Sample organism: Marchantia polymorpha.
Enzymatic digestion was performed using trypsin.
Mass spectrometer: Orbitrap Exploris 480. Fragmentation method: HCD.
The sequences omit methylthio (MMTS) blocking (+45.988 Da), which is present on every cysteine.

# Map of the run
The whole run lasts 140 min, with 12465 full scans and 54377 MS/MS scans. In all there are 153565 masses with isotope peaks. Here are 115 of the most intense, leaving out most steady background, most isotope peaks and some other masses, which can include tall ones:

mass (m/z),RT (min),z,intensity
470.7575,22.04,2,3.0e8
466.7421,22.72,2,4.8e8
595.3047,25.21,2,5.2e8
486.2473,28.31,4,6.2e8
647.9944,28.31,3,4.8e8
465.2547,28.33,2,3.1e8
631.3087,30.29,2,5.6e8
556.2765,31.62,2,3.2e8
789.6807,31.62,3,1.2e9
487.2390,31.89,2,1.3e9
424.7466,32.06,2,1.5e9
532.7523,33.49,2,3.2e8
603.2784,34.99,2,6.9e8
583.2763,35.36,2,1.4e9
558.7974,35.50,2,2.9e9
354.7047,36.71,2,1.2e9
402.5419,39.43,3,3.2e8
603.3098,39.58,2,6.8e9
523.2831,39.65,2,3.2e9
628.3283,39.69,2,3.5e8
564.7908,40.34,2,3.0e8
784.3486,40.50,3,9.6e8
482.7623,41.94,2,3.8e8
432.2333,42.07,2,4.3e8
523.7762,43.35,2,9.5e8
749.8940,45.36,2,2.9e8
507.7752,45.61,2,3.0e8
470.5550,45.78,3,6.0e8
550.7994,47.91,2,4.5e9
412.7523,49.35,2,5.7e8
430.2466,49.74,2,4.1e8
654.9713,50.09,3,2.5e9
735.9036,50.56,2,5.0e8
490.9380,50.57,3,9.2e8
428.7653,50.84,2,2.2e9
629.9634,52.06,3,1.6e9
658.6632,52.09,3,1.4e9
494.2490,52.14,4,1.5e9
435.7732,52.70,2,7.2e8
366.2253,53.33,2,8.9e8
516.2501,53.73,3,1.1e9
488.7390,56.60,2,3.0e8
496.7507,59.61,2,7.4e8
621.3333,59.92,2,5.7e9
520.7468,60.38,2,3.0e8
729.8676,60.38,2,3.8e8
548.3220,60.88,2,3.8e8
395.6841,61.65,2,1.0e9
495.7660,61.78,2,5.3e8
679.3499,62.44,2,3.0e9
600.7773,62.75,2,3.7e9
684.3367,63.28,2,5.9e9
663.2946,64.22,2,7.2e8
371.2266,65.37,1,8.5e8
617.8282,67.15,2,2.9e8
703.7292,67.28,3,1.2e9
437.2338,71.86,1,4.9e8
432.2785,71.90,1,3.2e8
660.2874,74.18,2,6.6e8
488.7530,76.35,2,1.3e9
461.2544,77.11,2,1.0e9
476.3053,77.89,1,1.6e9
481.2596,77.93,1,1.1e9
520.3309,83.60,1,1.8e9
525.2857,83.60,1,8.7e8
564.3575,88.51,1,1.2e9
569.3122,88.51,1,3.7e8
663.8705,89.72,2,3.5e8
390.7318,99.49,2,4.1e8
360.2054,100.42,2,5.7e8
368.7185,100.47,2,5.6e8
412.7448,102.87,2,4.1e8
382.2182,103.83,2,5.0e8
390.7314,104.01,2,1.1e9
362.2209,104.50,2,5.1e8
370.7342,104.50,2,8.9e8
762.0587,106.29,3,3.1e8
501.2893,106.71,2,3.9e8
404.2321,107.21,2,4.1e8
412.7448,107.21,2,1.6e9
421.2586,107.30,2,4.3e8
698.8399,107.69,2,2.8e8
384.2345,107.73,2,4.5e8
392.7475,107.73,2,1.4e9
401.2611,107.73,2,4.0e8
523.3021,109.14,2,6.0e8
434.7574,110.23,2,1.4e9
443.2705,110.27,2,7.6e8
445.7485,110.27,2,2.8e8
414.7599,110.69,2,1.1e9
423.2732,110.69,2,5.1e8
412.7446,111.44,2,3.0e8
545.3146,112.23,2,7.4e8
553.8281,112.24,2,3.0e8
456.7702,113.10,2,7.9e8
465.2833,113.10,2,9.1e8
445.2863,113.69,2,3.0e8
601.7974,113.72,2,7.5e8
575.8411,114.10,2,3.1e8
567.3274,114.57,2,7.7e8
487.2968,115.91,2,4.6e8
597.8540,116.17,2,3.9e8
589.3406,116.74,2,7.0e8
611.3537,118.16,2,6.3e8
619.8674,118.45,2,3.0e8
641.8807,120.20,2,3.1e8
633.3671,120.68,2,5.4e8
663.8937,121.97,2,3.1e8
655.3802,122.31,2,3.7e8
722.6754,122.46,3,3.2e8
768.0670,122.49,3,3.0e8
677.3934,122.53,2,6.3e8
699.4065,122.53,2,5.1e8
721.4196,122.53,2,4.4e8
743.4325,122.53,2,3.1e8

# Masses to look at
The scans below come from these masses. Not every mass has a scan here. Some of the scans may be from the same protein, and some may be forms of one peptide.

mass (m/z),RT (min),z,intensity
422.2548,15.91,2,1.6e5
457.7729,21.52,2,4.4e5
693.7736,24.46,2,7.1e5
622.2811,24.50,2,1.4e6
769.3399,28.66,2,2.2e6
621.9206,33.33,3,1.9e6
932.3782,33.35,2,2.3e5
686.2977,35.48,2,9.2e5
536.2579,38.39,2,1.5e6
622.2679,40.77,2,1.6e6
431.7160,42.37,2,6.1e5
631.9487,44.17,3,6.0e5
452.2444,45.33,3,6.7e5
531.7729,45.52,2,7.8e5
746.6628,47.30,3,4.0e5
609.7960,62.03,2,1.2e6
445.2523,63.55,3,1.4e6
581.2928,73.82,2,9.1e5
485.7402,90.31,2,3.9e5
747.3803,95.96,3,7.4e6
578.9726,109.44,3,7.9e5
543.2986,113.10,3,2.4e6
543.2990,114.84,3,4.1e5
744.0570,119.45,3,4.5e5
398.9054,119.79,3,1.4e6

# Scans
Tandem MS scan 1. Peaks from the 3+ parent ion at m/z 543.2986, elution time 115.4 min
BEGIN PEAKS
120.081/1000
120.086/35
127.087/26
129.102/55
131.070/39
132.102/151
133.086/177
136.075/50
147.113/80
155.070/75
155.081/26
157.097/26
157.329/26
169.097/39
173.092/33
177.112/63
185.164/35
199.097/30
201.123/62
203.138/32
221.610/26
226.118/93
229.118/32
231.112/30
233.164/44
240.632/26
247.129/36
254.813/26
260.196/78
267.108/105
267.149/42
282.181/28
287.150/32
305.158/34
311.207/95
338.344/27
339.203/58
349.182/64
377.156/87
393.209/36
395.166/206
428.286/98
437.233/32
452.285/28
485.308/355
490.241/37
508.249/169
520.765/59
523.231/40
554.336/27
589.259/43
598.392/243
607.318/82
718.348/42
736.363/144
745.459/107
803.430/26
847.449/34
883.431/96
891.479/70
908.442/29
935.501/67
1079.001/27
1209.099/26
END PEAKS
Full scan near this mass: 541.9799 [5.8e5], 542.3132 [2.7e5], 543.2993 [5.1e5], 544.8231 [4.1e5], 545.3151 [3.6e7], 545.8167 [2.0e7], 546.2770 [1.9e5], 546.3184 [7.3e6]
Sequence: EHQIVEFFLGPALK
Reliability: 99%
Could also be: none
Source protein: Small ribosomal subunit protein uS5 (AXG93_1390s1030, A0A176W7S6)
Peaks accounted for:
mz,ion
120.081,Imm-F
127.087,GP-CO internal
129.102,y1-H2O
147.113,y1
155.081,GP internal
169.097,PA internal
201.123,VE-CO internal
226.118,GPA internal
229.118,VE internal
260.196,y2
267.108,b2
282.181,PAL internal
339.203,LGPA internal
377.156,b3-H2O
395.166,b3
428.286,y4
485.308,y5
490.241,b4-H2O
508.249,b4
598.392,y6
607.318,b5
718.348,b6-H2O
736.363,b6
745.459,y7
883.431,b7

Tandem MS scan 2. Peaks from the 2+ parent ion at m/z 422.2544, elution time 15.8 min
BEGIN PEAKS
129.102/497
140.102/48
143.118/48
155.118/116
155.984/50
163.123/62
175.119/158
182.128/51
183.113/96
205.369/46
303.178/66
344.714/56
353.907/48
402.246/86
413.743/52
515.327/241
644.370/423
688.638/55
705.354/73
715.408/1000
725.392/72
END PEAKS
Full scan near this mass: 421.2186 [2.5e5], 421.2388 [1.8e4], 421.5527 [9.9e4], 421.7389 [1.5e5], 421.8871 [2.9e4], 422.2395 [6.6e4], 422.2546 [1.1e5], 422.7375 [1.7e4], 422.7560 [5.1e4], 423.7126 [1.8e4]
Sequence: KAELVQR
Reliability: 99%
Could also be: none
Source protein: Importin N-terminal domain-containing protein (AXG93_369s1380, A0A176VSM4)
Peaks accounted for:
mz,ion
175.119,y1
182.128,b2-H2O
183.113,b2-NH3
303.178,y2
402.246,y3
413.743,prec-NH3²⁺
515.327,y4
644.370,y5
715.408,y6

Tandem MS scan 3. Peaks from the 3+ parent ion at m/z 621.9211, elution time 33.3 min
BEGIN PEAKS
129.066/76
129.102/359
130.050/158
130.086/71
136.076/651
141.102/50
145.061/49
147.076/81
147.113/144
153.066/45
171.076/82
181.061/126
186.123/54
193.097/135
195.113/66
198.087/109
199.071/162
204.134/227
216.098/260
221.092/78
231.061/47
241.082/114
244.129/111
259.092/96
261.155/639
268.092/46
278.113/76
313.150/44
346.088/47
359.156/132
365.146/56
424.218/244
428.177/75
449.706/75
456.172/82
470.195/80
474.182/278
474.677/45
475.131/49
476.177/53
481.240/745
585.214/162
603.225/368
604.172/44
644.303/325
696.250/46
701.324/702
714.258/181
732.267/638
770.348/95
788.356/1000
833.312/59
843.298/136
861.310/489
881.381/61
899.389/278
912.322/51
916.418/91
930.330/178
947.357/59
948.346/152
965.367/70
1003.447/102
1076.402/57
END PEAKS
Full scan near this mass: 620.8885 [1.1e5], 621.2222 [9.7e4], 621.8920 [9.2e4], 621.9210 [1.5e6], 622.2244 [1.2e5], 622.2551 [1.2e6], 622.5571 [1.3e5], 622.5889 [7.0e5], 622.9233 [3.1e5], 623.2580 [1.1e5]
Sequence: KDDDEEESQSGYGYGGK
Reliability: 99%
Could also be: none
Source protein: Uncharacterized protein (AXG93_1998s1250, A0A176VPV7)
Peaks accounted for:
mz,ion
129.102,y1-H2O
130.086,y1-NH3
136.076,Imm-Y
145.061,SG internal
147.113,y1
171.076,b3-H2O²⁺
186.123,y2-H2O
193.097,GY-CO internal
198.087,SQ-H2O internal
204.134,y2
216.098,SQ internal
221.092,GY internal
231.061,DD internal
241.082,EE-H2O internal
244.129,b2
259.092,EE internal
261.155,y3
278.113,GYG internal
346.088,DDD internal
359.156,b3
365.146,SGYG internal
424.218,y4
449.706,y9-H2O²⁺
456.172,b4-H2O
474.182,b4
474.677,b8²⁺
475.131,DDDE internal
481.240,y5
585.214,b5-H2O
603.225,b5
644.303,y6
701.324,y7
714.258,b6-H2O
732.267,b6
770.348,y8-H2O
788.356,y8
833.312,a7
843.298,b7-H2O
861.310,b7
899.389,y9-NH3
916.418,y9
930.330,b8-H2O
948.346,b8
1003.447,y10
1076.402,b9

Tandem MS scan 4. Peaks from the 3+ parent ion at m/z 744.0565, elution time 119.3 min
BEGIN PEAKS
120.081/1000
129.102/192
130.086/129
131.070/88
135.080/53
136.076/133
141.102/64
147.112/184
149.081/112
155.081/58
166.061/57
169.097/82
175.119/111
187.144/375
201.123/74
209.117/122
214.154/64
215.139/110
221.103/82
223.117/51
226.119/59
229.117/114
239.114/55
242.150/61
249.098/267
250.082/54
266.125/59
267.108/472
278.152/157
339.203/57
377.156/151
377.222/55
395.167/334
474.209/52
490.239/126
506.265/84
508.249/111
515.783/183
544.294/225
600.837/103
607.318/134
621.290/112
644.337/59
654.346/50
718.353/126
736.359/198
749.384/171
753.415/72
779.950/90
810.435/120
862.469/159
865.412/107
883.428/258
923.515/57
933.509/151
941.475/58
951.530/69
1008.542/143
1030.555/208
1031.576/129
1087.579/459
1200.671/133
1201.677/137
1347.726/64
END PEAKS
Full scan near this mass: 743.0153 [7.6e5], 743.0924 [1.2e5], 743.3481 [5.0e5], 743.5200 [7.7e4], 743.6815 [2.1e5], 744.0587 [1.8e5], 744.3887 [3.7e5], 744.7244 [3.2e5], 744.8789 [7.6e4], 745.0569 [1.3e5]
Relative to scan 1, the neutral mass is about 602.27 Da heavier. Recurring here: scan 1's b2, b3, b4, b5, b6, b7 and y1. Shifted by that mass: scan 1's y2 to 862.469 (y7 here), y4 to 1030.555 (y9 here), y5 to 1087.579 (y10 here), y6 to 1200.671 (y11 here), y7 to 1347.726 (y12 here).
Sequence: EHQIVEFFLGPALKDEVMK
Reliability: 99%
Could also be: none
Source protein: Small ribosomal subunit protein uS5 (AXG93_1390s1030, A0A176W7S6)
Peaks accounted for:
mz,ion
120.081,Imm-F
129.102,y1-H2O
130.086,y1-NH3
141.102,PA-CO internal
147.112,y1
155.081,GP internal
169.097,PA internal
201.123,VE-CO internal
214.154,QI-CO internal
226.119,GPA internal
229.117,VE internal
239.114,a2
242.150,QI internal
249.098,b2-H2O
266.125,HQ internal
267.108,b2
278.152,y2
339.203,LGPA internal
377.156,b3-H2O
377.222,y3
395.167,b3
490.239,b4-H2O
506.265,y4
508.249,b4
515.783,y9²⁺
544.294,y10²⁺
600.837,y11²⁺
607.318,b5
621.290,y5
654.346,PALKDE internal
718.353,b6-H2O
736.359,b6
749.384,y6
862.469,y7
865.412,b7-H2O
883.428,b7
933.509,y8
1030.555,y9
1087.579,y10
1200.671,y11
1201.677,y11+i
1347.726,y12

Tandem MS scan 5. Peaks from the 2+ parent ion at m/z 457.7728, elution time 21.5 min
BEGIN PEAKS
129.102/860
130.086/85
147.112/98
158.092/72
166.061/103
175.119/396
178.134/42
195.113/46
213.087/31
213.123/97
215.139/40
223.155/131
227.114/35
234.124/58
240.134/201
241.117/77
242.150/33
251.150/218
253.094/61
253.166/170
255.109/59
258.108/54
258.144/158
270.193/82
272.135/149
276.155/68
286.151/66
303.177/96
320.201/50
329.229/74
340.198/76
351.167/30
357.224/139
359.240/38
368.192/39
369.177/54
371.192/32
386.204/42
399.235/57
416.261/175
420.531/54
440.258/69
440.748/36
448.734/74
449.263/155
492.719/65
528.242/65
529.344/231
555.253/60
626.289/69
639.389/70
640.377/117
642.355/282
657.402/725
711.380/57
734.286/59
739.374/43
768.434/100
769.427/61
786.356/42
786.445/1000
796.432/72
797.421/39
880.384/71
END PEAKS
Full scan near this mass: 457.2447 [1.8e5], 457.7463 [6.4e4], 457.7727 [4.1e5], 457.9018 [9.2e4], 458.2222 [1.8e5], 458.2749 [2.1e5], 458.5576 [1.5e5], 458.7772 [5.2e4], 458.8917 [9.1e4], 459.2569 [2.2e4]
Sequence: KEQILQR
Reliability: 99%
Could also be: none
Source protein: Uncharacterized protein (AXG93_3271s1390, A0A176VQR5)
Peaks accounted for:
mz,ion
158.092,y1-NH3
175.119,y1
240.134,b2-H2O
241.117,b2-NH3
242.150,QI internal
258.108,EQ internal
258.144,b2
286.151,y2-NH3
303.177,y2
368.192,b3-H2O
369.177,b3-NH3
371.192,EQI internal
386.204,b3
399.235,y3-NH3
416.261,y3
449.263,prec-NH3²⁺
529.344,y4
640.377,y5-NH3
657.402,y5
768.434,y6-H2O
786.445,y6
Probably mixed in: RDPGEALR (2+), giving b2 272.135, y3 359.240, b5 555.253, b6 626.289, y6 642.355, b7 739.374

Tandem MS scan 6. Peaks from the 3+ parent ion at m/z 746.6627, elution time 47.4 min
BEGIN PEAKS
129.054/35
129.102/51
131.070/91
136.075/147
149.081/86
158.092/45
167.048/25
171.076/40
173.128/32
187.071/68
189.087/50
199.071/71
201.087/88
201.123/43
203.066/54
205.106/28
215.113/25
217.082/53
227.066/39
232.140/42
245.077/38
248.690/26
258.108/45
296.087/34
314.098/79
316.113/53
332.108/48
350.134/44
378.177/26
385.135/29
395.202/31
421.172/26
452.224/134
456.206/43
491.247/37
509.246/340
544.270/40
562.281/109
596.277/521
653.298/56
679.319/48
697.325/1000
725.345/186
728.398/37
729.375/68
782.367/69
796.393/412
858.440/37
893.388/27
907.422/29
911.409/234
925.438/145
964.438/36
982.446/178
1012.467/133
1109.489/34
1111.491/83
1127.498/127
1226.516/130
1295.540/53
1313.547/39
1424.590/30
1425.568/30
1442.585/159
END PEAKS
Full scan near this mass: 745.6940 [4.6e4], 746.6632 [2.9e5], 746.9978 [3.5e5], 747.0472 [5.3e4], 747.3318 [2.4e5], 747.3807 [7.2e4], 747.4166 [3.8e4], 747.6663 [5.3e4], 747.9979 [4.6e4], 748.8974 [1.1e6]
Sequence: KSSSTAYGEAEDSEVTSGGYGR
Reliability: 99%
Could also be: none
Source protein: Uncharacterized protein (AXG93_1998s1250, A0A176VPV7)
Peaks accounted for:
mz,ion
136.075,Imm-Y
158.092,y1-NH3
171.076,ST-H2O internal
173.128,VT-CO internal
187.071,GE internal
189.087,ST internal
199.071,SE-H2O internal
201.087,EA internal
201.123,VT internal
203.066,DS internal
215.113,y2-NH3
217.082,SE internal
227.066,ED-H2O internal
232.140,y2
245.077,ED internal
258.108,GEA internal
314.098,EDS-H2O internal
316.113,AED internal
332.108,EDS internal
350.134,YGE internal
378.177,y3-NH3
395.202,y3
421.172,AYGE internal
452.224,y4
456.206,b9²⁺
491.247,b5
509.246,y5
544.270,b6-H2O
562.281,b6
596.277,y6
679.319,y7-H2O
697.325,y7
725.345,b7
782.367,b8
796.393,y8
907.422,y9-H2O
911.409,b9
925.438,y9
964.438,b10-H2O
982.446,b10
1012.467,y10
1109.489,y11-H2O
1111.491,b11
1127.498,y11
1226.516,b12
1295.540,b13-H2O
1313.547,b13
1424.590,b14-H2O
1425.568,b14-NH3
1442.585,b14

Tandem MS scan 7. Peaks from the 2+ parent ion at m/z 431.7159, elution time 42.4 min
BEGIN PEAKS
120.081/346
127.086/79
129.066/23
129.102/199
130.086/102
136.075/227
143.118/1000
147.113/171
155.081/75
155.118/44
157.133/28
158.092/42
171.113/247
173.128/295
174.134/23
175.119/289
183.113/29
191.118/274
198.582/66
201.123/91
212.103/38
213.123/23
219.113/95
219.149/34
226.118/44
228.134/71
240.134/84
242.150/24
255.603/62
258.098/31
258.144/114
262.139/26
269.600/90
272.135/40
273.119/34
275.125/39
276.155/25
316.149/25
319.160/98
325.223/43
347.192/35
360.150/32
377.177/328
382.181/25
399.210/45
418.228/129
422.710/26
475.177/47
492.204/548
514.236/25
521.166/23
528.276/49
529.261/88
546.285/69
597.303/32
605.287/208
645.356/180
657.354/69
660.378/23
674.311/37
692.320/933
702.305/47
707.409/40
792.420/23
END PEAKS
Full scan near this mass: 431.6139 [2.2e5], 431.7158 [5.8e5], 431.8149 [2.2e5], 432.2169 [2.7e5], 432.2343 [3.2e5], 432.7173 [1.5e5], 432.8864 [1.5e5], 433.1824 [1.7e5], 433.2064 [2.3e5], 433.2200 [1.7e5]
Sequence: GLSLDSDR
Reliability: 99%
Could also be: none
Source protein: Uncharacterized protein (AXG93_1998s1250, A0A176VPV7)
Peaks accounted for:
mz,ion
143.118,a2
158.092,y1-NH3
171.113,b2
173.128,LS-CO internal
175.119,y1
183.113,LS-H2O internal
201.123,LS internal
240.134,b3-H2O
258.144,b3
272.135,y2-H2O
273.119,y2-NH3
316.149,SLD internal
360.150,y3-NH3
377.177,y3
422.710,prec-H2O²⁺
475.177,y4-NH3
492.204,y4
605.287,y5
674.311,y6-H2O
692.320,y6

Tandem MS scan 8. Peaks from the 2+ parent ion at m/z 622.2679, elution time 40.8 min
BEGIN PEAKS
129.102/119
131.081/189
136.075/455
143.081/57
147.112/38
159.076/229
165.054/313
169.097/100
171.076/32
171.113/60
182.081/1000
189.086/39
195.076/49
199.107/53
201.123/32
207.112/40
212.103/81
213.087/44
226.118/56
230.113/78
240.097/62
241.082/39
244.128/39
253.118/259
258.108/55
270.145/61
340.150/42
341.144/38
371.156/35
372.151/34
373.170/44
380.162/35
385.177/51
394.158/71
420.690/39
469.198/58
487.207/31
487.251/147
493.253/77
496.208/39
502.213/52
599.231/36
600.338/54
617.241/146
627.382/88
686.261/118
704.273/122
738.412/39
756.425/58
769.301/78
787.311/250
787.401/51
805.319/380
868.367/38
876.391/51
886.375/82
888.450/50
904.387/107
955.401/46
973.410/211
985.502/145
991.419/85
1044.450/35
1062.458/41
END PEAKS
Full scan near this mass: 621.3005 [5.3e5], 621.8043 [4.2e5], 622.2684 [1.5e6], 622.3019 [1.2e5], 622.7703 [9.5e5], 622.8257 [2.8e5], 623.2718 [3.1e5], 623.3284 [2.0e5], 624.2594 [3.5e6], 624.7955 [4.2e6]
Sequence: KDEEDSTVSAY
Reliability: 99%
Could also be: none
Source protein: Uncharacterized protein (AXG93_1998s1250, A0A176VPV7)
Peaks accounted for:
mz,ion
131.081,SA-CO internal
136.075,Imm-Y
159.076,SA internal
171.076,ST-H2O internal
182.081,y1
189.086,ST internal
201.123,TV internal
226.118,b2-H2O
244.128,b2
253.118,y2
340.150,y3
373.170,b3
394.158,b7-H2O²⁺
487.207,b9-H2O²⁺
496.208,b9²⁺
502.213,b4
599.231,b5-H2O
617.241,b5
686.261,b6-H2O
704.273,b6
787.311,b7-H2O
805.319,b7
876.391,a8
886.375,b8-H2O
904.387,b8
973.410,b9-H2O
991.419,b9
1044.450,b10-H2O
1062.458,b10

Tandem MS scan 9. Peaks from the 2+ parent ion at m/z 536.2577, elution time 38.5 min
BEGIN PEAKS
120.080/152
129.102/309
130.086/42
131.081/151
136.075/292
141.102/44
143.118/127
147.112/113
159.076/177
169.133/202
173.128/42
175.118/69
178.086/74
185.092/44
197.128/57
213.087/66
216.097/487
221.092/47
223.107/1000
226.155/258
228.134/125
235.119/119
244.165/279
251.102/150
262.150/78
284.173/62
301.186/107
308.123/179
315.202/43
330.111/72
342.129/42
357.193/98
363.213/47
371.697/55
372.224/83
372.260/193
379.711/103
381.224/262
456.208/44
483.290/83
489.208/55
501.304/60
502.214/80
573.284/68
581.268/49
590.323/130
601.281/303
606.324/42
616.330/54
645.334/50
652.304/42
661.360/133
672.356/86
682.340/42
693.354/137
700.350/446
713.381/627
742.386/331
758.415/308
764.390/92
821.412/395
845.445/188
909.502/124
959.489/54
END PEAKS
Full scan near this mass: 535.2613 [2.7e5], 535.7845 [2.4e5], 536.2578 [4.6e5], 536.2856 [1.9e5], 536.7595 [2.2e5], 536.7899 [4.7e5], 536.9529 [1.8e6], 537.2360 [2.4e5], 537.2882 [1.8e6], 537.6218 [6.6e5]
Sequence: SYGASAYGAPK
Reliability: 99%
Could also be: none
Source protein: Uncharacterized protein (AXG93_1998s1250, A0A176VPV7)
Peaks accounted for:
mz,ion
129.102,y1-H2O
130.086,y1-NH3
136.075,Imm-Y
147.112,y1
216.097,GAS internal
223.107,a2
226.155,y2-H2O
244.165,y2
251.102,b2
308.123,b3
315.202,y3
372.224,y4
606.324,y6
693.354,y7
764.390,y8
821.412,y9

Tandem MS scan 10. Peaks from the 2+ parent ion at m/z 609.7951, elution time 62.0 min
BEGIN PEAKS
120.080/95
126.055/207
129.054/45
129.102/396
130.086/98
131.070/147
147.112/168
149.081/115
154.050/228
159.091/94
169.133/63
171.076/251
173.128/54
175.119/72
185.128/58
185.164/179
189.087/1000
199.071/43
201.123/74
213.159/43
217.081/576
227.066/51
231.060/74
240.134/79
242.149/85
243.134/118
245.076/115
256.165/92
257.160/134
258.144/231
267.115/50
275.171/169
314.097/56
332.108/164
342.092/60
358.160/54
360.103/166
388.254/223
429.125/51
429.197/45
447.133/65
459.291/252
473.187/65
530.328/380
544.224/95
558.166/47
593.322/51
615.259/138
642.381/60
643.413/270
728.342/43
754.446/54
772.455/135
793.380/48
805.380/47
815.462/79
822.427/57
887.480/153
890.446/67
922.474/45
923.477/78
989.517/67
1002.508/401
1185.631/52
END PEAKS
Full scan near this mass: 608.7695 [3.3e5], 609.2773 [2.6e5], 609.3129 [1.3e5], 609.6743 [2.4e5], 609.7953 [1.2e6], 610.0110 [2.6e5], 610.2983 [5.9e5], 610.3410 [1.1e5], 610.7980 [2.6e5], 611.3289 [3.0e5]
Sequence: SEDDELAALQK
Reliability: 99%
Could also be: none
Source protein: Uncharacterized protein (AXG93_3271s1390, A0A176VQR5)
Peaks accounted for:
mz,ion
129.102,y1-H2O
130.086,y1-NH3
147.112,y1
185.128,LA internal
189.087,a2
199.071,b2-H2O
217.081,b2
227.066,ED-H2O internal
231.060,DD internal
242.149,LQ internal
243.134,EL internal
245.076,ED internal
256.165,LAA internal
257.160,y2-H2O
258.144,y2-NH3
275.171,y2
314.097,b3-H2O
332.108,b3
342.092,EDD-H2O internal
358.160,DEL internal
360.103,EDD internal
388.254,y3
429.125,b4-H2O
429.197,DELA internal
447.133,b4
459.291,y4
473.187,DDEL internal
530.328,y5
558.166,b5-H2O
643.413,y6
754.446,y7-H2O
772.455,y7
887.480,y8
1002.508,y9

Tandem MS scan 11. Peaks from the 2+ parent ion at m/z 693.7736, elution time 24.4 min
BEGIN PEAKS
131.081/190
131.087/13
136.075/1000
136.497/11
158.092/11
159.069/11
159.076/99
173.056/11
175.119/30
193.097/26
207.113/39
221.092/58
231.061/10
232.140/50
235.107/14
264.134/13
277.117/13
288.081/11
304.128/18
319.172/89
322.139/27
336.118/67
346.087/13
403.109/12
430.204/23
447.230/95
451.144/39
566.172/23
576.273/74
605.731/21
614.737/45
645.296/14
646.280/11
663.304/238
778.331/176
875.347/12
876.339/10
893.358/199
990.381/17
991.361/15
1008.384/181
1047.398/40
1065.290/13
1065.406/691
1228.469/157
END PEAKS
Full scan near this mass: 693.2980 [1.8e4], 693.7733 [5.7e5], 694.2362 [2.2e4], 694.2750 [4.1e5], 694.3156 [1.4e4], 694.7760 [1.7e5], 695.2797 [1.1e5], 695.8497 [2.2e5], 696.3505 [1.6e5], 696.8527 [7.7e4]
Sequence: SAYGDDDSEQSGR
Reliability: 99%
Could also be: none
Source protein: Uncharacterized protein (AXG93_1998s1250, A0A176VPV7)
Peaks accounted for:
mz,ion
131.081,a2
136.075,Imm-Y
158.092,y1-NH3
159.076,b2
173.056,GD internal
175.119,y1
193.097,YG-CO internal
207.113,AY-CO internal
221.092,YG internal
231.061,DD internal
232.140,y2
235.107,AY internal
288.081,GDD internal
304.128,b3-H2O
319.172,y3
322.139,b3
336.118,YGD internal
346.087,DDD internal
403.109,GDDD internal
430.204,y4-NH3
447.230,y4
451.144,YGDD internal
576.273,y5
605.731,y11-H2O²⁺
614.737,y11²⁺
645.296,y6-H2O
646.280,y6-NH3
663.304,y6
778.331,y7
875.347,y8-H2O
876.339,y8-NH3
893.358,y8
990.381,y9-H2O
991.361,y9-NH3
1008.384,y9
1047.398,y10-H2O
1065.406,y10
1228.469,y11

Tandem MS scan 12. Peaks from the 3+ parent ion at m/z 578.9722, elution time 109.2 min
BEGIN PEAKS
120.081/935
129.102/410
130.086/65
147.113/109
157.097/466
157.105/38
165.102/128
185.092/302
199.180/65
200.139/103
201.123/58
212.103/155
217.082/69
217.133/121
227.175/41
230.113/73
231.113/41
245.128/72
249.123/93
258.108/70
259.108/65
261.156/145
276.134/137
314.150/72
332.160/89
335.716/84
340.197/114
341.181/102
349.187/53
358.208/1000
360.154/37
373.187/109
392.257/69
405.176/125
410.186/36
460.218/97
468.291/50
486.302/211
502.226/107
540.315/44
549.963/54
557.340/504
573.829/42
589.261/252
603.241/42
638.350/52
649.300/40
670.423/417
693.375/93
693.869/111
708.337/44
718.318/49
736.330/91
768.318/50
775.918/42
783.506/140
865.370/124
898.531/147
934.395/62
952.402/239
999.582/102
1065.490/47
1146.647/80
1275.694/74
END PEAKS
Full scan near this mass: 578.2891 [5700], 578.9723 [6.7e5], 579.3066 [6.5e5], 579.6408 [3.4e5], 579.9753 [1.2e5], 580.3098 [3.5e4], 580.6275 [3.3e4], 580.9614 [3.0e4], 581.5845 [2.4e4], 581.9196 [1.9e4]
Sequence: SPFQEFTDLLAKPNK
Reliability: 98%
Could also be: none
Source protein: Small ribosomal subunit protein uS5 (AXG93_1390s1030, A0A176W7S6)
Peaks accounted for:
mz,ion
120.081,Imm-F
129.102,y1-H2O
130.086,y1-NH3
147.113,y1
157.097,a2
185.092,b2
199.180,LL-CO internal
200.139,AK internal
212.103,PN internal
217.082,TD internal
217.133,PF-CO internal
227.175,LL internal
230.113,QE-CO internal
231.113,FT-H2O internal
245.128,PF internal
249.123,FT internal
258.108,QE internal
261.156,y2
276.134,FQ internal
314.150,b3-H2O
332.160,b3
335.716,y6²⁺
340.197,y3-H2O
341.181,y3-NH3
358.208,y3
373.187,PFQ internal
392.257,y7²⁺
405.176,FQE internal
460.218,b4
468.291,y4-H2O
486.302,y4
502.226,PFQE internal
540.315,y5-NH3
549.963,y14³⁺
557.340,y5
573.829,y10²⁺
589.261,b5
638.350,y11²⁺
649.300,PFQEF internal
670.423,y6
693.375,y12-H2O²⁺
693.869,y12-NH3²⁺
708.337,a6
718.318,b6-H2O
736.330,b6
775.918,y13²⁺
783.506,y7
898.531,y8
934.395,b8-H2O
952.402,b8
999.582,y9
1065.490,b9
1146.647,y10
1275.694,y11

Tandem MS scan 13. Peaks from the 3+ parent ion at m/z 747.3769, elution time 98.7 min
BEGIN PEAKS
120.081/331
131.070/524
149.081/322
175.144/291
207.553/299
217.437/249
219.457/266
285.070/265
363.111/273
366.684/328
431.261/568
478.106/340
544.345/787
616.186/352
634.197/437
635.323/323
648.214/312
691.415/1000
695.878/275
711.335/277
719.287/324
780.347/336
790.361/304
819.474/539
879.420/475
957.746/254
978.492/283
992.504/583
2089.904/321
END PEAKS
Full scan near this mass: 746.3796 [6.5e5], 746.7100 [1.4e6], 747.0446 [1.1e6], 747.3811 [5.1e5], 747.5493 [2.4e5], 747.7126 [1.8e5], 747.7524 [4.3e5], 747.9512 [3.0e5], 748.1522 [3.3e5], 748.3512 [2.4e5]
Sequence: unknown

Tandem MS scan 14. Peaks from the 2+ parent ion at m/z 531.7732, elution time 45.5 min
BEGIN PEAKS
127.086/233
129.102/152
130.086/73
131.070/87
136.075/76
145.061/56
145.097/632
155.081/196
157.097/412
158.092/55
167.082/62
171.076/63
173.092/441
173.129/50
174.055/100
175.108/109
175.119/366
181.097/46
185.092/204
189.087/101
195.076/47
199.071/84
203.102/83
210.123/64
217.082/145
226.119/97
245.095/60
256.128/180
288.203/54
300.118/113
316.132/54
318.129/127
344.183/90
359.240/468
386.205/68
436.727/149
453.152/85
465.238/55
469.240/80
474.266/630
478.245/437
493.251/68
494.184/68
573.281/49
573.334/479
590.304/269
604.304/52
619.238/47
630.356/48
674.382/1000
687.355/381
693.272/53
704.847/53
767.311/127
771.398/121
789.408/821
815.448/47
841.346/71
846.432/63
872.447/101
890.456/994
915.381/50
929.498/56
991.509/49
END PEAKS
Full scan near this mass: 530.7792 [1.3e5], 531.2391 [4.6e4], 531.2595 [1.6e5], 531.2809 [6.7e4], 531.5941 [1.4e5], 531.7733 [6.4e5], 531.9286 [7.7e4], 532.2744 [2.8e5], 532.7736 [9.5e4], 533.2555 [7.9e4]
Sequence: ATTDTVDALR
Reliability: 99%
Could also be: none
Source protein: Uncharacterized protein (AXG93_3271s1390, A0A176VQR5)
Peaks accounted for:
mz,ion
145.097,a2
155.081,b2-H2O
158.092,y1-NH3
173.092,b2
175.108,TT-CO internal
175.119,y1
185.092,TT-H2O internal
189.087,TD-CO internal
199.071,TD-H2O internal
203.102,TT internal
217.082,TD internal
256.128,b3-H2O
288.203,y2
300.118,TTD-H2O internal
318.129,TTD internal
359.240,y3
386.205,y7-H2O²⁺
436.727,y8-H2O²⁺
474.266,y4
573.334,y5
674.382,y6
771.398,y7-H2O
789.408,y7
872.447,y8-H2O
890.456,y8
991.509,y9

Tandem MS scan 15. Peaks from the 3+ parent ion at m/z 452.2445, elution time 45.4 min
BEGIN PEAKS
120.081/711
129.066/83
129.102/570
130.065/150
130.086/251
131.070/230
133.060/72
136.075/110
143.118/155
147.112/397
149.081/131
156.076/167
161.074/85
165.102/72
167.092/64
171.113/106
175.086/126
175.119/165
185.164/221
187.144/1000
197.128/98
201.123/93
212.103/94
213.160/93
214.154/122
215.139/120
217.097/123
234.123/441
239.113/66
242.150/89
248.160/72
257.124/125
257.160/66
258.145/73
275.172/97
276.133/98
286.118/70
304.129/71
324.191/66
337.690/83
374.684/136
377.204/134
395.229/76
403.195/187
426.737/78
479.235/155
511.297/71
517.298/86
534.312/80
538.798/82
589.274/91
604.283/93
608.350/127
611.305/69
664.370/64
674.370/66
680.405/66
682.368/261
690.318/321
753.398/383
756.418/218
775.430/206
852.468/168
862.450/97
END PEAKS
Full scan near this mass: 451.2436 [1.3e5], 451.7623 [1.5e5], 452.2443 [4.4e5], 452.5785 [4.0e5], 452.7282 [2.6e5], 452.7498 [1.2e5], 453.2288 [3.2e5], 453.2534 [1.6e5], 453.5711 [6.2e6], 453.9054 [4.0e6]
Sequence: NFQLVAGNHVQK
Reliability: 95%
Could also be: none
Source protein: Tubby C-terminal domain-containing protein (AXG93_197s1000, A0A176VWR8)
Peaks accounted for:
mz,ion
120.081,Imm-F
129.102,y1-H2O
130.086,y1-NH3
147.112,y1
234.123,a2
257.160,y2-H2O
258.145,y2-NH3
275.172,y2
377.204,y7²⁺
426.737,y8²⁺
479.235,NHVQ internal
511.297,y4
538.798,y10-NH3²⁺
682.368,y6
753.398,y7
852.468,y8

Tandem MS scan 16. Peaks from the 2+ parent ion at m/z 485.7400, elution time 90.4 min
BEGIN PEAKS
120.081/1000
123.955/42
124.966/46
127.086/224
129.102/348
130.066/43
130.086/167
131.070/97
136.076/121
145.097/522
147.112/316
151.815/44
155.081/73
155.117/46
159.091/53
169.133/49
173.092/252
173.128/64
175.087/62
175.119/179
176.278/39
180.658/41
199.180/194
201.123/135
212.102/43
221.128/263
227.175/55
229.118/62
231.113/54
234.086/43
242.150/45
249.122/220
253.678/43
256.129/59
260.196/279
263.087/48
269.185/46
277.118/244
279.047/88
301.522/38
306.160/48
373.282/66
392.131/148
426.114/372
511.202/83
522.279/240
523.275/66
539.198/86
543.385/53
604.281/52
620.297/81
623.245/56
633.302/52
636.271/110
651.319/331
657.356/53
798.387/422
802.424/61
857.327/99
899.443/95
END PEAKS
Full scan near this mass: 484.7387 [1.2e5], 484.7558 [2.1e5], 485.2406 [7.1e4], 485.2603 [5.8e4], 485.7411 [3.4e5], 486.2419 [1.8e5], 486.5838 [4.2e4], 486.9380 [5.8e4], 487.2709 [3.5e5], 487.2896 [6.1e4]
Sequence: ATFECLLK
Reliability: 99%
Could also be: none
Source protein: Small ribosomal subunit protein uS5 (AXG93_1390s1030, A0A176W7S6)
Peaks accounted for:
mz,ion
120.081,Imm-F
129.102,y1-H2O
130.086,y1-NH3
145.097,a2
147.112,y1
155.081,b2-H2O
173.092,b2
199.180,LL-CO internal
221.128,TF-CO internal
227.175,LL internal
231.113,TF-H2O internal
249.122,TF internal
260.196,y2
263.087,CL internal
277.118,FE internal
279.047,EC internal
373.282,y3
392.131,ECL internal
426.114,FEC internal
522.279,y4
539.198,FECL internal
633.302,y5-H2O
651.319,y5
798.387,y6
899.443,y7

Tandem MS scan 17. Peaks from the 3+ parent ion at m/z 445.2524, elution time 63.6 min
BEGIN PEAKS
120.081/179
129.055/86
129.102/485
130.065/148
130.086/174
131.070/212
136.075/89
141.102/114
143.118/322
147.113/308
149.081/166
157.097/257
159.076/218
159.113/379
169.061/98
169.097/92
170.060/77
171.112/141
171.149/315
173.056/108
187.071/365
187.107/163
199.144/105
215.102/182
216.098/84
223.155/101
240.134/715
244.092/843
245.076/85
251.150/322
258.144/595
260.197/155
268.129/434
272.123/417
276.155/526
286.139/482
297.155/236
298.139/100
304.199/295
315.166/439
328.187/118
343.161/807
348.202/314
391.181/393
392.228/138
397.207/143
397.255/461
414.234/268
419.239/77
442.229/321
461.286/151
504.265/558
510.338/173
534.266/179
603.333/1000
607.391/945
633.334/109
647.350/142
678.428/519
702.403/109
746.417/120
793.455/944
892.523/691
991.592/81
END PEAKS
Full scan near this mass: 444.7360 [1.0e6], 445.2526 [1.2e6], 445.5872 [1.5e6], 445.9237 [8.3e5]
Sequence: VGDAVVDAPLHLK
Reliability: 99%
Could also be: none
Source protein: Tubby C-terminal domain-containing protein (AXG93_197s1000, A0A176VWR8)
Peaks accounted for:
mz,ion
129.102,a2
130.086,y1-NH3
147.113,y1
157.097,b2
244.092,GDA internal
260.197,y2
272.123,b3
286.139,DAV internal
304.199,y5²⁺
315.166,a4
343.161,b4
348.202,PLH internal
397.207,DAPL internal
397.255,y3
414.234,a5
419.239,APLH internal
442.229,b5
461.286,PLHL internal
510.338,y4
607.391,y5
678.428,y6
793.455,y7
892.523,y8
991.592,y9

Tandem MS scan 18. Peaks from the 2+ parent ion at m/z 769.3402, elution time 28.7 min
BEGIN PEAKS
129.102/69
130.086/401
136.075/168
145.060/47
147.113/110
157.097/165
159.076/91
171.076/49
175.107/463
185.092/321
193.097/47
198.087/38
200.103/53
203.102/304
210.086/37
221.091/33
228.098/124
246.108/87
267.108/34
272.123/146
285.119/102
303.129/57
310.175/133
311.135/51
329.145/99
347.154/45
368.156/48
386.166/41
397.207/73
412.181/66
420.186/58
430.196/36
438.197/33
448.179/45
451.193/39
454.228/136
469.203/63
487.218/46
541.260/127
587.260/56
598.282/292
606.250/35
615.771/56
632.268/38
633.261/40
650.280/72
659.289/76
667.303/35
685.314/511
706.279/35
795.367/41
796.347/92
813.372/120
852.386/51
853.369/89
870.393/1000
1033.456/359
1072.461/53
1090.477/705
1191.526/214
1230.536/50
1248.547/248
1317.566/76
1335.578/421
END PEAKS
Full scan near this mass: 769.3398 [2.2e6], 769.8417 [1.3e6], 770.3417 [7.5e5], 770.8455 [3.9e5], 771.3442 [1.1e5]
Sequence: TTSGTGYGQSGSGSYK
Reliability: 99%
Could also be: none
Source protein: Uncharacterized protein (AXG93_1998s1250, A0A176VPV7)
Peaks accounted for:
mz,ion
129.102,y1-H2O
130.086,y1-NH3
136.075,Imm-Y
145.060,SG internal
147.113,y1
159.076,GT internal
175.107,a2
185.092,b2-H2O
193.097,GY-CO internal
203.102,b2
221.091,GY internal
228.098,TSG-H2O internal
246.108,TSG internal
272.123,b3-H2O
303.129,SGTG internal
310.175,y2
329.145,b4-H2O
347.154,b4
397.207,y3
430.196,b5-H2O
454.228,y4
487.218,b6-H2O
541.260,y5
587.260,y12-H2O²⁺
598.282,y6
615.771,y13-H2O²⁺
650.280,b7-H2O
659.289,y14-H2O²⁺
667.303,y7-H2O
685.314,y7
795.367,y8-H2O
796.347,y8-NH3
813.372,y8
852.386,y9-H2O
853.369,b9
870.393,y9
1033.456,y10
1072.461,y11-H2O
1090.477,y11
1191.526,y12
1230.536,y13-H2O
1248.547,y13
1317.566,y14-H2O
1335.578,y14

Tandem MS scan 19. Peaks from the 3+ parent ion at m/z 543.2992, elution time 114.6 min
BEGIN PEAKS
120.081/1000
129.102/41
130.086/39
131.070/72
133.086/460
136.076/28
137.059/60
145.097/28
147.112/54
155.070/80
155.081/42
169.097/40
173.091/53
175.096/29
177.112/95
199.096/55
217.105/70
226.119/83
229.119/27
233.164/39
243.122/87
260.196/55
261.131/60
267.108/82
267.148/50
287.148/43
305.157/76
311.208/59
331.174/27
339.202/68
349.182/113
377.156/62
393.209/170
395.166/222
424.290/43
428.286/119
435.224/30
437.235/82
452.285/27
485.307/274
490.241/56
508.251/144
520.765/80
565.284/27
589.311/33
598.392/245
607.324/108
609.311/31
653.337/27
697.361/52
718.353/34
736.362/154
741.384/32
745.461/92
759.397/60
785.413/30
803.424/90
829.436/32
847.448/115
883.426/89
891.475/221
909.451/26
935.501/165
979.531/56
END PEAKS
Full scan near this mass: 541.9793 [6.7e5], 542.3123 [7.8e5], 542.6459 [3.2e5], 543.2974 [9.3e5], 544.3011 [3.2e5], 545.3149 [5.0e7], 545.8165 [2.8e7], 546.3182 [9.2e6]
Same precursor as scan 1. Recurring here: that scan's b6, b7, y1, y2, y4, y5, y6 and y7.
Sequence: EHQIVEFFLGPALK
Reliability: 99%
Could also be: none
Source protein: Small ribosomal subunit protein uS5 (AXG93_1390s1030, A0A176W7S6)
Peaks accounted for:
mz,ion
120.081,Imm-F
129.102,y1-H2O
130.086,y1-NH3
147.112,y1
155.081,GP internal
169.097,PA internal
226.119,GPA internal
229.119,VE internal
260.196,y2
267.108,b2
339.202,LGPA internal
377.156,b3-H2O
395.166,b3
428.286,y4
485.307,y5
490.241,b4-H2O
508.251,b4
589.311,b5-H2O
598.392,y6
607.324,b5
718.353,b6-H2O
736.362,b6
745.461,y7
883.426,b7

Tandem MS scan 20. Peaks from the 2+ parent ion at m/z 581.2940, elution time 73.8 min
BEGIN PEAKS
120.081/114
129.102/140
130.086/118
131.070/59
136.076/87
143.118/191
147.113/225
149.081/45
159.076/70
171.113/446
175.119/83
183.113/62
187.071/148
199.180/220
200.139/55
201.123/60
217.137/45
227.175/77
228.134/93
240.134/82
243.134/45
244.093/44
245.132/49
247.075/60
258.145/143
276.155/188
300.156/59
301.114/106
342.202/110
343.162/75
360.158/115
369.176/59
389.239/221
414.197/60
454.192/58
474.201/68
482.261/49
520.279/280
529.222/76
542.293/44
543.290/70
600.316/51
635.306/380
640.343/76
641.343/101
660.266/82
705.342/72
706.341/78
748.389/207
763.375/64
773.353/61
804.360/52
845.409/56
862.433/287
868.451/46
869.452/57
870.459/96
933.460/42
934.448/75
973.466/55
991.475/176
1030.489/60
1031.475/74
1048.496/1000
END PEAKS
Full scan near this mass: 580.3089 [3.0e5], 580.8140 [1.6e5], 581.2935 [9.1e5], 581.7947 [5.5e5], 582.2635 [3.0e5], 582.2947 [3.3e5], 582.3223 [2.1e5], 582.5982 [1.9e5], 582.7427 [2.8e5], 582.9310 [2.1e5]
Sequence: IGENLDMLEK
Reliability: 99%
Could also be: none
Source protein: Uncharacterized protein (AXG93_3271s1390, A0A176VQR5)
Peaks accounted for:
mz,ion
129.102,y1-H2O
130.086,y1-NH3
143.118,a2
147.113,y1
159.076,GE-CO internal
171.113,b2
187.071,GE internal
200.139,NL-CO internal
217.137,ML-CO internal
228.134,NL internal
243.134,LE internal
244.093,EN internal
245.132,ML internal
247.075,DM internal
258.145,y2-H2O
276.155,y2
300.156,b3
301.114,GEN internal
343.162,NLD internal
360.158,LDM internal
389.239,y3
414.197,b4
474.201,NLDM internal
520.279,y4
635.306,y5
748.389,y6
773.353,b7
845.409,y7-NH3
862.433,y7
973.466,y8-H2O
991.475,y8
1030.489,y9-H2O
1031.475,y9-NH3
1048.496,y9

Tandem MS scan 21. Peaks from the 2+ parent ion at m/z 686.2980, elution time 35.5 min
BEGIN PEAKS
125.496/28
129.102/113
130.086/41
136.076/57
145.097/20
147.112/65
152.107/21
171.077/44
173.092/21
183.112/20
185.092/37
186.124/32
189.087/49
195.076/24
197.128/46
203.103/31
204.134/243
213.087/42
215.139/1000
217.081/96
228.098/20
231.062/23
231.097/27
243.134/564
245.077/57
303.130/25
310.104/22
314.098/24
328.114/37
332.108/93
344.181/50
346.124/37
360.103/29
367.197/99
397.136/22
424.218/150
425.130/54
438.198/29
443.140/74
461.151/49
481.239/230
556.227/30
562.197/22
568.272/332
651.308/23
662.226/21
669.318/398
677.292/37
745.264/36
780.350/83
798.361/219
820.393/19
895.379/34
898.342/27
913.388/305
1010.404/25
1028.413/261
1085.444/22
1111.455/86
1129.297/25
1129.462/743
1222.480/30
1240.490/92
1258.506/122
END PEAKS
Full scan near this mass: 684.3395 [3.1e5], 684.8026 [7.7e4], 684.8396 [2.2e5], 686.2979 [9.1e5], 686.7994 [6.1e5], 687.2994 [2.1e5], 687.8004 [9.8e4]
Sequence: LETDDETSGGYGK
Reliability: 99%
Could also be: none
Source protein: Uncharacterized protein (AXG93_1998s1250, A0A176VPV7)
Peaks accounted for:
mz,ion
129.102,y1-H2O
130.086,y1-NH3
136.076,Imm-Y
147.112,y1
171.077,TS-H2O internal
186.124,y2-H2O
189.087,TS internal
203.103,ET-CO internal
204.134,y2
213.087,ET-H2O internal
215.139,a2
217.081,TD internal
231.062,DD internal
231.097,ET internal
243.134,b2
245.077,DE internal
303.130,TSGG internal
314.098,TDD-H2O internal
328.114,ETD-H2O internal
332.108,TDD internal
344.181,b3
346.124,ETD internal
360.103,DDE internal
367.197,y3
424.218,y4
461.151,ETDD internal
481.239,y5
556.227,b5-H2O
568.272,y6
651.308,y7-H2O
669.318,y7
677.292,prec-H2O²⁺
780.350,y8-H2O
798.361,y8
895.379,y9-H2O
913.388,y9
1010.404,y10-H2O
1028.413,y10
1111.455,y11-H2O
1129.462,y11
1240.490,y12-H2O
1258.506,y12

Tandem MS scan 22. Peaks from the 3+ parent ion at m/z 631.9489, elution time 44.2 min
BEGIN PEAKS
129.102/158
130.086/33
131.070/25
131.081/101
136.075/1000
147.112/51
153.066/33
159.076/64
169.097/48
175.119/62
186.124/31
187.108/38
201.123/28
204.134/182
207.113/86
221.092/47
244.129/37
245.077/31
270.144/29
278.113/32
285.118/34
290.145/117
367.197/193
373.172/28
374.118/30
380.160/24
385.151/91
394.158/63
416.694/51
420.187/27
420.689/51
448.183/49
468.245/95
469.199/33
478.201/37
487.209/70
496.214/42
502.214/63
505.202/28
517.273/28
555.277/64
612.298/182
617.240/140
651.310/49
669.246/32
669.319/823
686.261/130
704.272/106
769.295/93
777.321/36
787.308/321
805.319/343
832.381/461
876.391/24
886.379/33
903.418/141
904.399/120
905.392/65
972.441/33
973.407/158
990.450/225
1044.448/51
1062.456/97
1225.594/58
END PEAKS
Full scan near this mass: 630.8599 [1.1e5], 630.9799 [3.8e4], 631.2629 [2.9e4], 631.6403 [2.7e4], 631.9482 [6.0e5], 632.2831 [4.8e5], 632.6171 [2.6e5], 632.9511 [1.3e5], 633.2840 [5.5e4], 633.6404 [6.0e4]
Compared with scan 8, the neutral mass is about 650.30 Da heavier. The peaks in common include that scan's b2, b3, b4, b5, b6, b7, b9²⁺ and b10. Moved by the same mass: that scan's y1 to 832.381 (y8 here), y2 to 903.418 (y9 here), y3 to 990.450 (y10 here).
Sequence: KDEEDSTVSAYGGSTYGK
Reliability: 99%
Could also be: none
Source protein: Uncharacterized protein (AXG93_1998s1250, A0A176VPV7)
Peaks accounted for:
mz,ion
129.102,y1-H2O
130.086,y1-NH3
131.081,SA-CO internal
136.075,Imm-Y
147.112,y1
159.076,SA internal
186.124,y2-H2O
187.108,y2-NH3
201.123,TV internal
204.134,y2
221.092,YG internal
244.129,b2
245.077,DE internal
278.113,YGG internal
367.197,y3
373.172,b3
374.118,DEE internal
394.158,b7-H2O²⁺
416.694,y8²⁺
468.245,y4
487.209,b9-H2O²⁺
496.214,b9²⁺
502.214,b4
555.277,y5
612.298,y6
617.240,b5
651.310,y7-H2O
669.319,y7
686.261,b6-H2O
704.272,b6
777.321,a7
787.308,b7-H2O
805.319,b7
832.381,y8
886.379,b8-H2O
903.418,y9
972.441,y10-H2O
973.407,b9-H2O
990.450,y10
1044.448,b10-H2O
1062.456,b10

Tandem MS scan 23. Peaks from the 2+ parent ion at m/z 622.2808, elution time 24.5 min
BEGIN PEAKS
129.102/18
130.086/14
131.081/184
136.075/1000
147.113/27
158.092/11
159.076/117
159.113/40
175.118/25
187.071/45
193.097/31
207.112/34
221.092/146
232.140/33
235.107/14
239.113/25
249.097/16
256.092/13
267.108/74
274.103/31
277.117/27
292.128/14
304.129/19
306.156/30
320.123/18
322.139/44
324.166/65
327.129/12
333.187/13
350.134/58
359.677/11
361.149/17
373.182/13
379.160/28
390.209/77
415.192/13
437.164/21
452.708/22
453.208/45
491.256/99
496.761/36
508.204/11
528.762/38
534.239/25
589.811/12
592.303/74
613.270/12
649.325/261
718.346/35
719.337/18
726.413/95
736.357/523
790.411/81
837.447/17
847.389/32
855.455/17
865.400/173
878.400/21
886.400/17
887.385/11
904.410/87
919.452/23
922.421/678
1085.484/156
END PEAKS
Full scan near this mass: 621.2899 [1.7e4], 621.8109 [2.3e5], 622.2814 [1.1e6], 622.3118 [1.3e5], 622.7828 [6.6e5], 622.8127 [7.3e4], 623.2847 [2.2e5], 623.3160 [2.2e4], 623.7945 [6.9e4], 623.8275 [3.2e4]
Sequence: SAYGESGTTGTGR
Reliability: 99%
Could also be: none
Source protein: Uncharacterized protein (AXG93_1998s1250, A0A176VPV7)
Peaks accounted for:
mz,ion
131.081,a2
136.075,Imm-Y
158.092,y1-NH3
159.076,b2
175.118,y1
187.071,GE internal
193.097,YG-CO internal
207.112,AY-CO internal
221.092,YG internal
232.140,y2
235.107,AY internal
256.092,GES-H2O internal
274.103,GES internal
292.128,AYG internal
304.129,b3-H2O
322.139,b3
333.187,y3
350.134,YGE internal
359.677,y8-H2O²⁺
361.149,b4-H2O
373.182,y4-NH3
379.160,b4
390.209,y4
437.164,YGES internal
452.708,y10-H2O²⁺
491.256,y5
508.204,b5
534.239,y11-H2O²⁺
592.303,y6
613.270,prec-H2O²⁺
649.325,y7
718.346,y8-H2O
719.337,y8-NH3
736.357,y8
847.389,y9-H2O
865.400,y9
904.410,y10-H2O
922.421,y10
1085.484,y11
Probably mixed in: SVHEPM(ox)QTGLK (2+), giving y1 147.113, b3 324.166, b4 453.208, y7 790.411, y8 919.452

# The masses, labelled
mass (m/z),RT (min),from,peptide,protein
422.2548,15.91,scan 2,KAELVQR,Importin N-terminal domain-containing protein (A0A176VSM4)
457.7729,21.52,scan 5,KEQILQR,Uncharacterized protein (A0A176VQR5)
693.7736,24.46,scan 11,SAYGDDDSEQSGR,Uncharacterized protein (A0A176VPV7)
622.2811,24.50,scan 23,SAYGESGTTGTGR,Uncharacterized protein (A0A176VPV7)
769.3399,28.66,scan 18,TTSGTGYGQSGSGSYK,Uncharacterized protein (A0A176VPV7)
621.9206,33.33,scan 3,KDDDEEESQSGYGYGGK,Uncharacterized protein (A0A176VPV7)
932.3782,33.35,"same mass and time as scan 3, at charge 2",KDDDEEESQSGYGYGGK,Uncharacterized protein (A0A176VPV7)
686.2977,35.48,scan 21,LETDDETSGGYGK,Uncharacterized protein (A0A176VPV7)
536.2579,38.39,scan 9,SYGASAYGAPK,Uncharacterized protein (A0A176VPV7)
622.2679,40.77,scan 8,KDEEDSTVSAY,Uncharacterized protein (A0A176VPV7)
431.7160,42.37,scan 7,GLSLDSDR,Uncharacterized protein (A0A176VPV7)
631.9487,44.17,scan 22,KDEEDSTVSAYGGSTYGK,Uncharacterized protein (A0A176VPV7)
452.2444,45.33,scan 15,NFQLVAGNHVQK,Tubby C-terminal domain-containing protein (A0A176VWR8)
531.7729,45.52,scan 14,ATTDTVDALR,Uncharacterized protein (A0A176VQR5)
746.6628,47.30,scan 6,KSSSTAYGEAEDSEVTSGGYGR,Uncharacterized protein (A0A176VPV7)
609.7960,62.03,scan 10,SEDDELAALQK,Uncharacterized protein (A0A176VQR5)
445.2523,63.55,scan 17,VGDAVVDAPLHLK,Tubby C-terminal domain-containing protein (A0A176VWR8)
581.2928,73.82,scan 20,IGENLDMLEK,Uncharacterized protein (A0A176VQR5)
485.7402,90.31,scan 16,ATFECLLK,Small ribosomal subunit protein uS5 (A0A176W7S6)
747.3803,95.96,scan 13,not assigned,-
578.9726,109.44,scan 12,SPFQEFTDLLAKPNK,Small ribosomal subunit protein uS5 (A0A176W7S6)
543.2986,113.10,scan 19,EHQIVEFFLGPALK,Small ribosomal subunit protein uS5 (A0A176W7S6)
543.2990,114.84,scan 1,EHQIVEFFLGPALK,Small ribosomal subunit protein uS5 (A0A176W7S6)
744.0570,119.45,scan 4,EHQIVEFFLGPALKDEVMK,Small ribosomal subunit protein uS5 (A0A176W7S6)
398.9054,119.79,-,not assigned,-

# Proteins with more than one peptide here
- Scans 1, 4, 12, 16 and 19: 4 peptides of Small ribosomal subunit protein uS5 (AXG93_1390s1030, A0A176W7S6). These scans cover residues 79-97, 509-516 and 534-548 of its 561 residues.
- Scans 3, 6, 7, 8, 9, 11, 18, 21, 22 and 23: 10 peptides of Uncharacterized protein (AXG93_1998s1250, A0A176VPV7). These scans cover residues 27-39, 132-160, 198-225, 235-252, 270-291, 394-406 and 428-435 of its 563 residues.
- Scans 5, 10, 14 and 20: 4 peptides of Uncharacterized protein (AXG93_3271s1390, A0A176VQR5). These scans cover residues 33-49, 106-115 and 227-237 of its 241 residues.
- Scans 15 and 17: 2 peptides of Tubby C-terminal domain-containing protein (AXG93_197s1000, A0A176VWR8). These scans cover residues 304-316 and 344-355 of its 394 residues.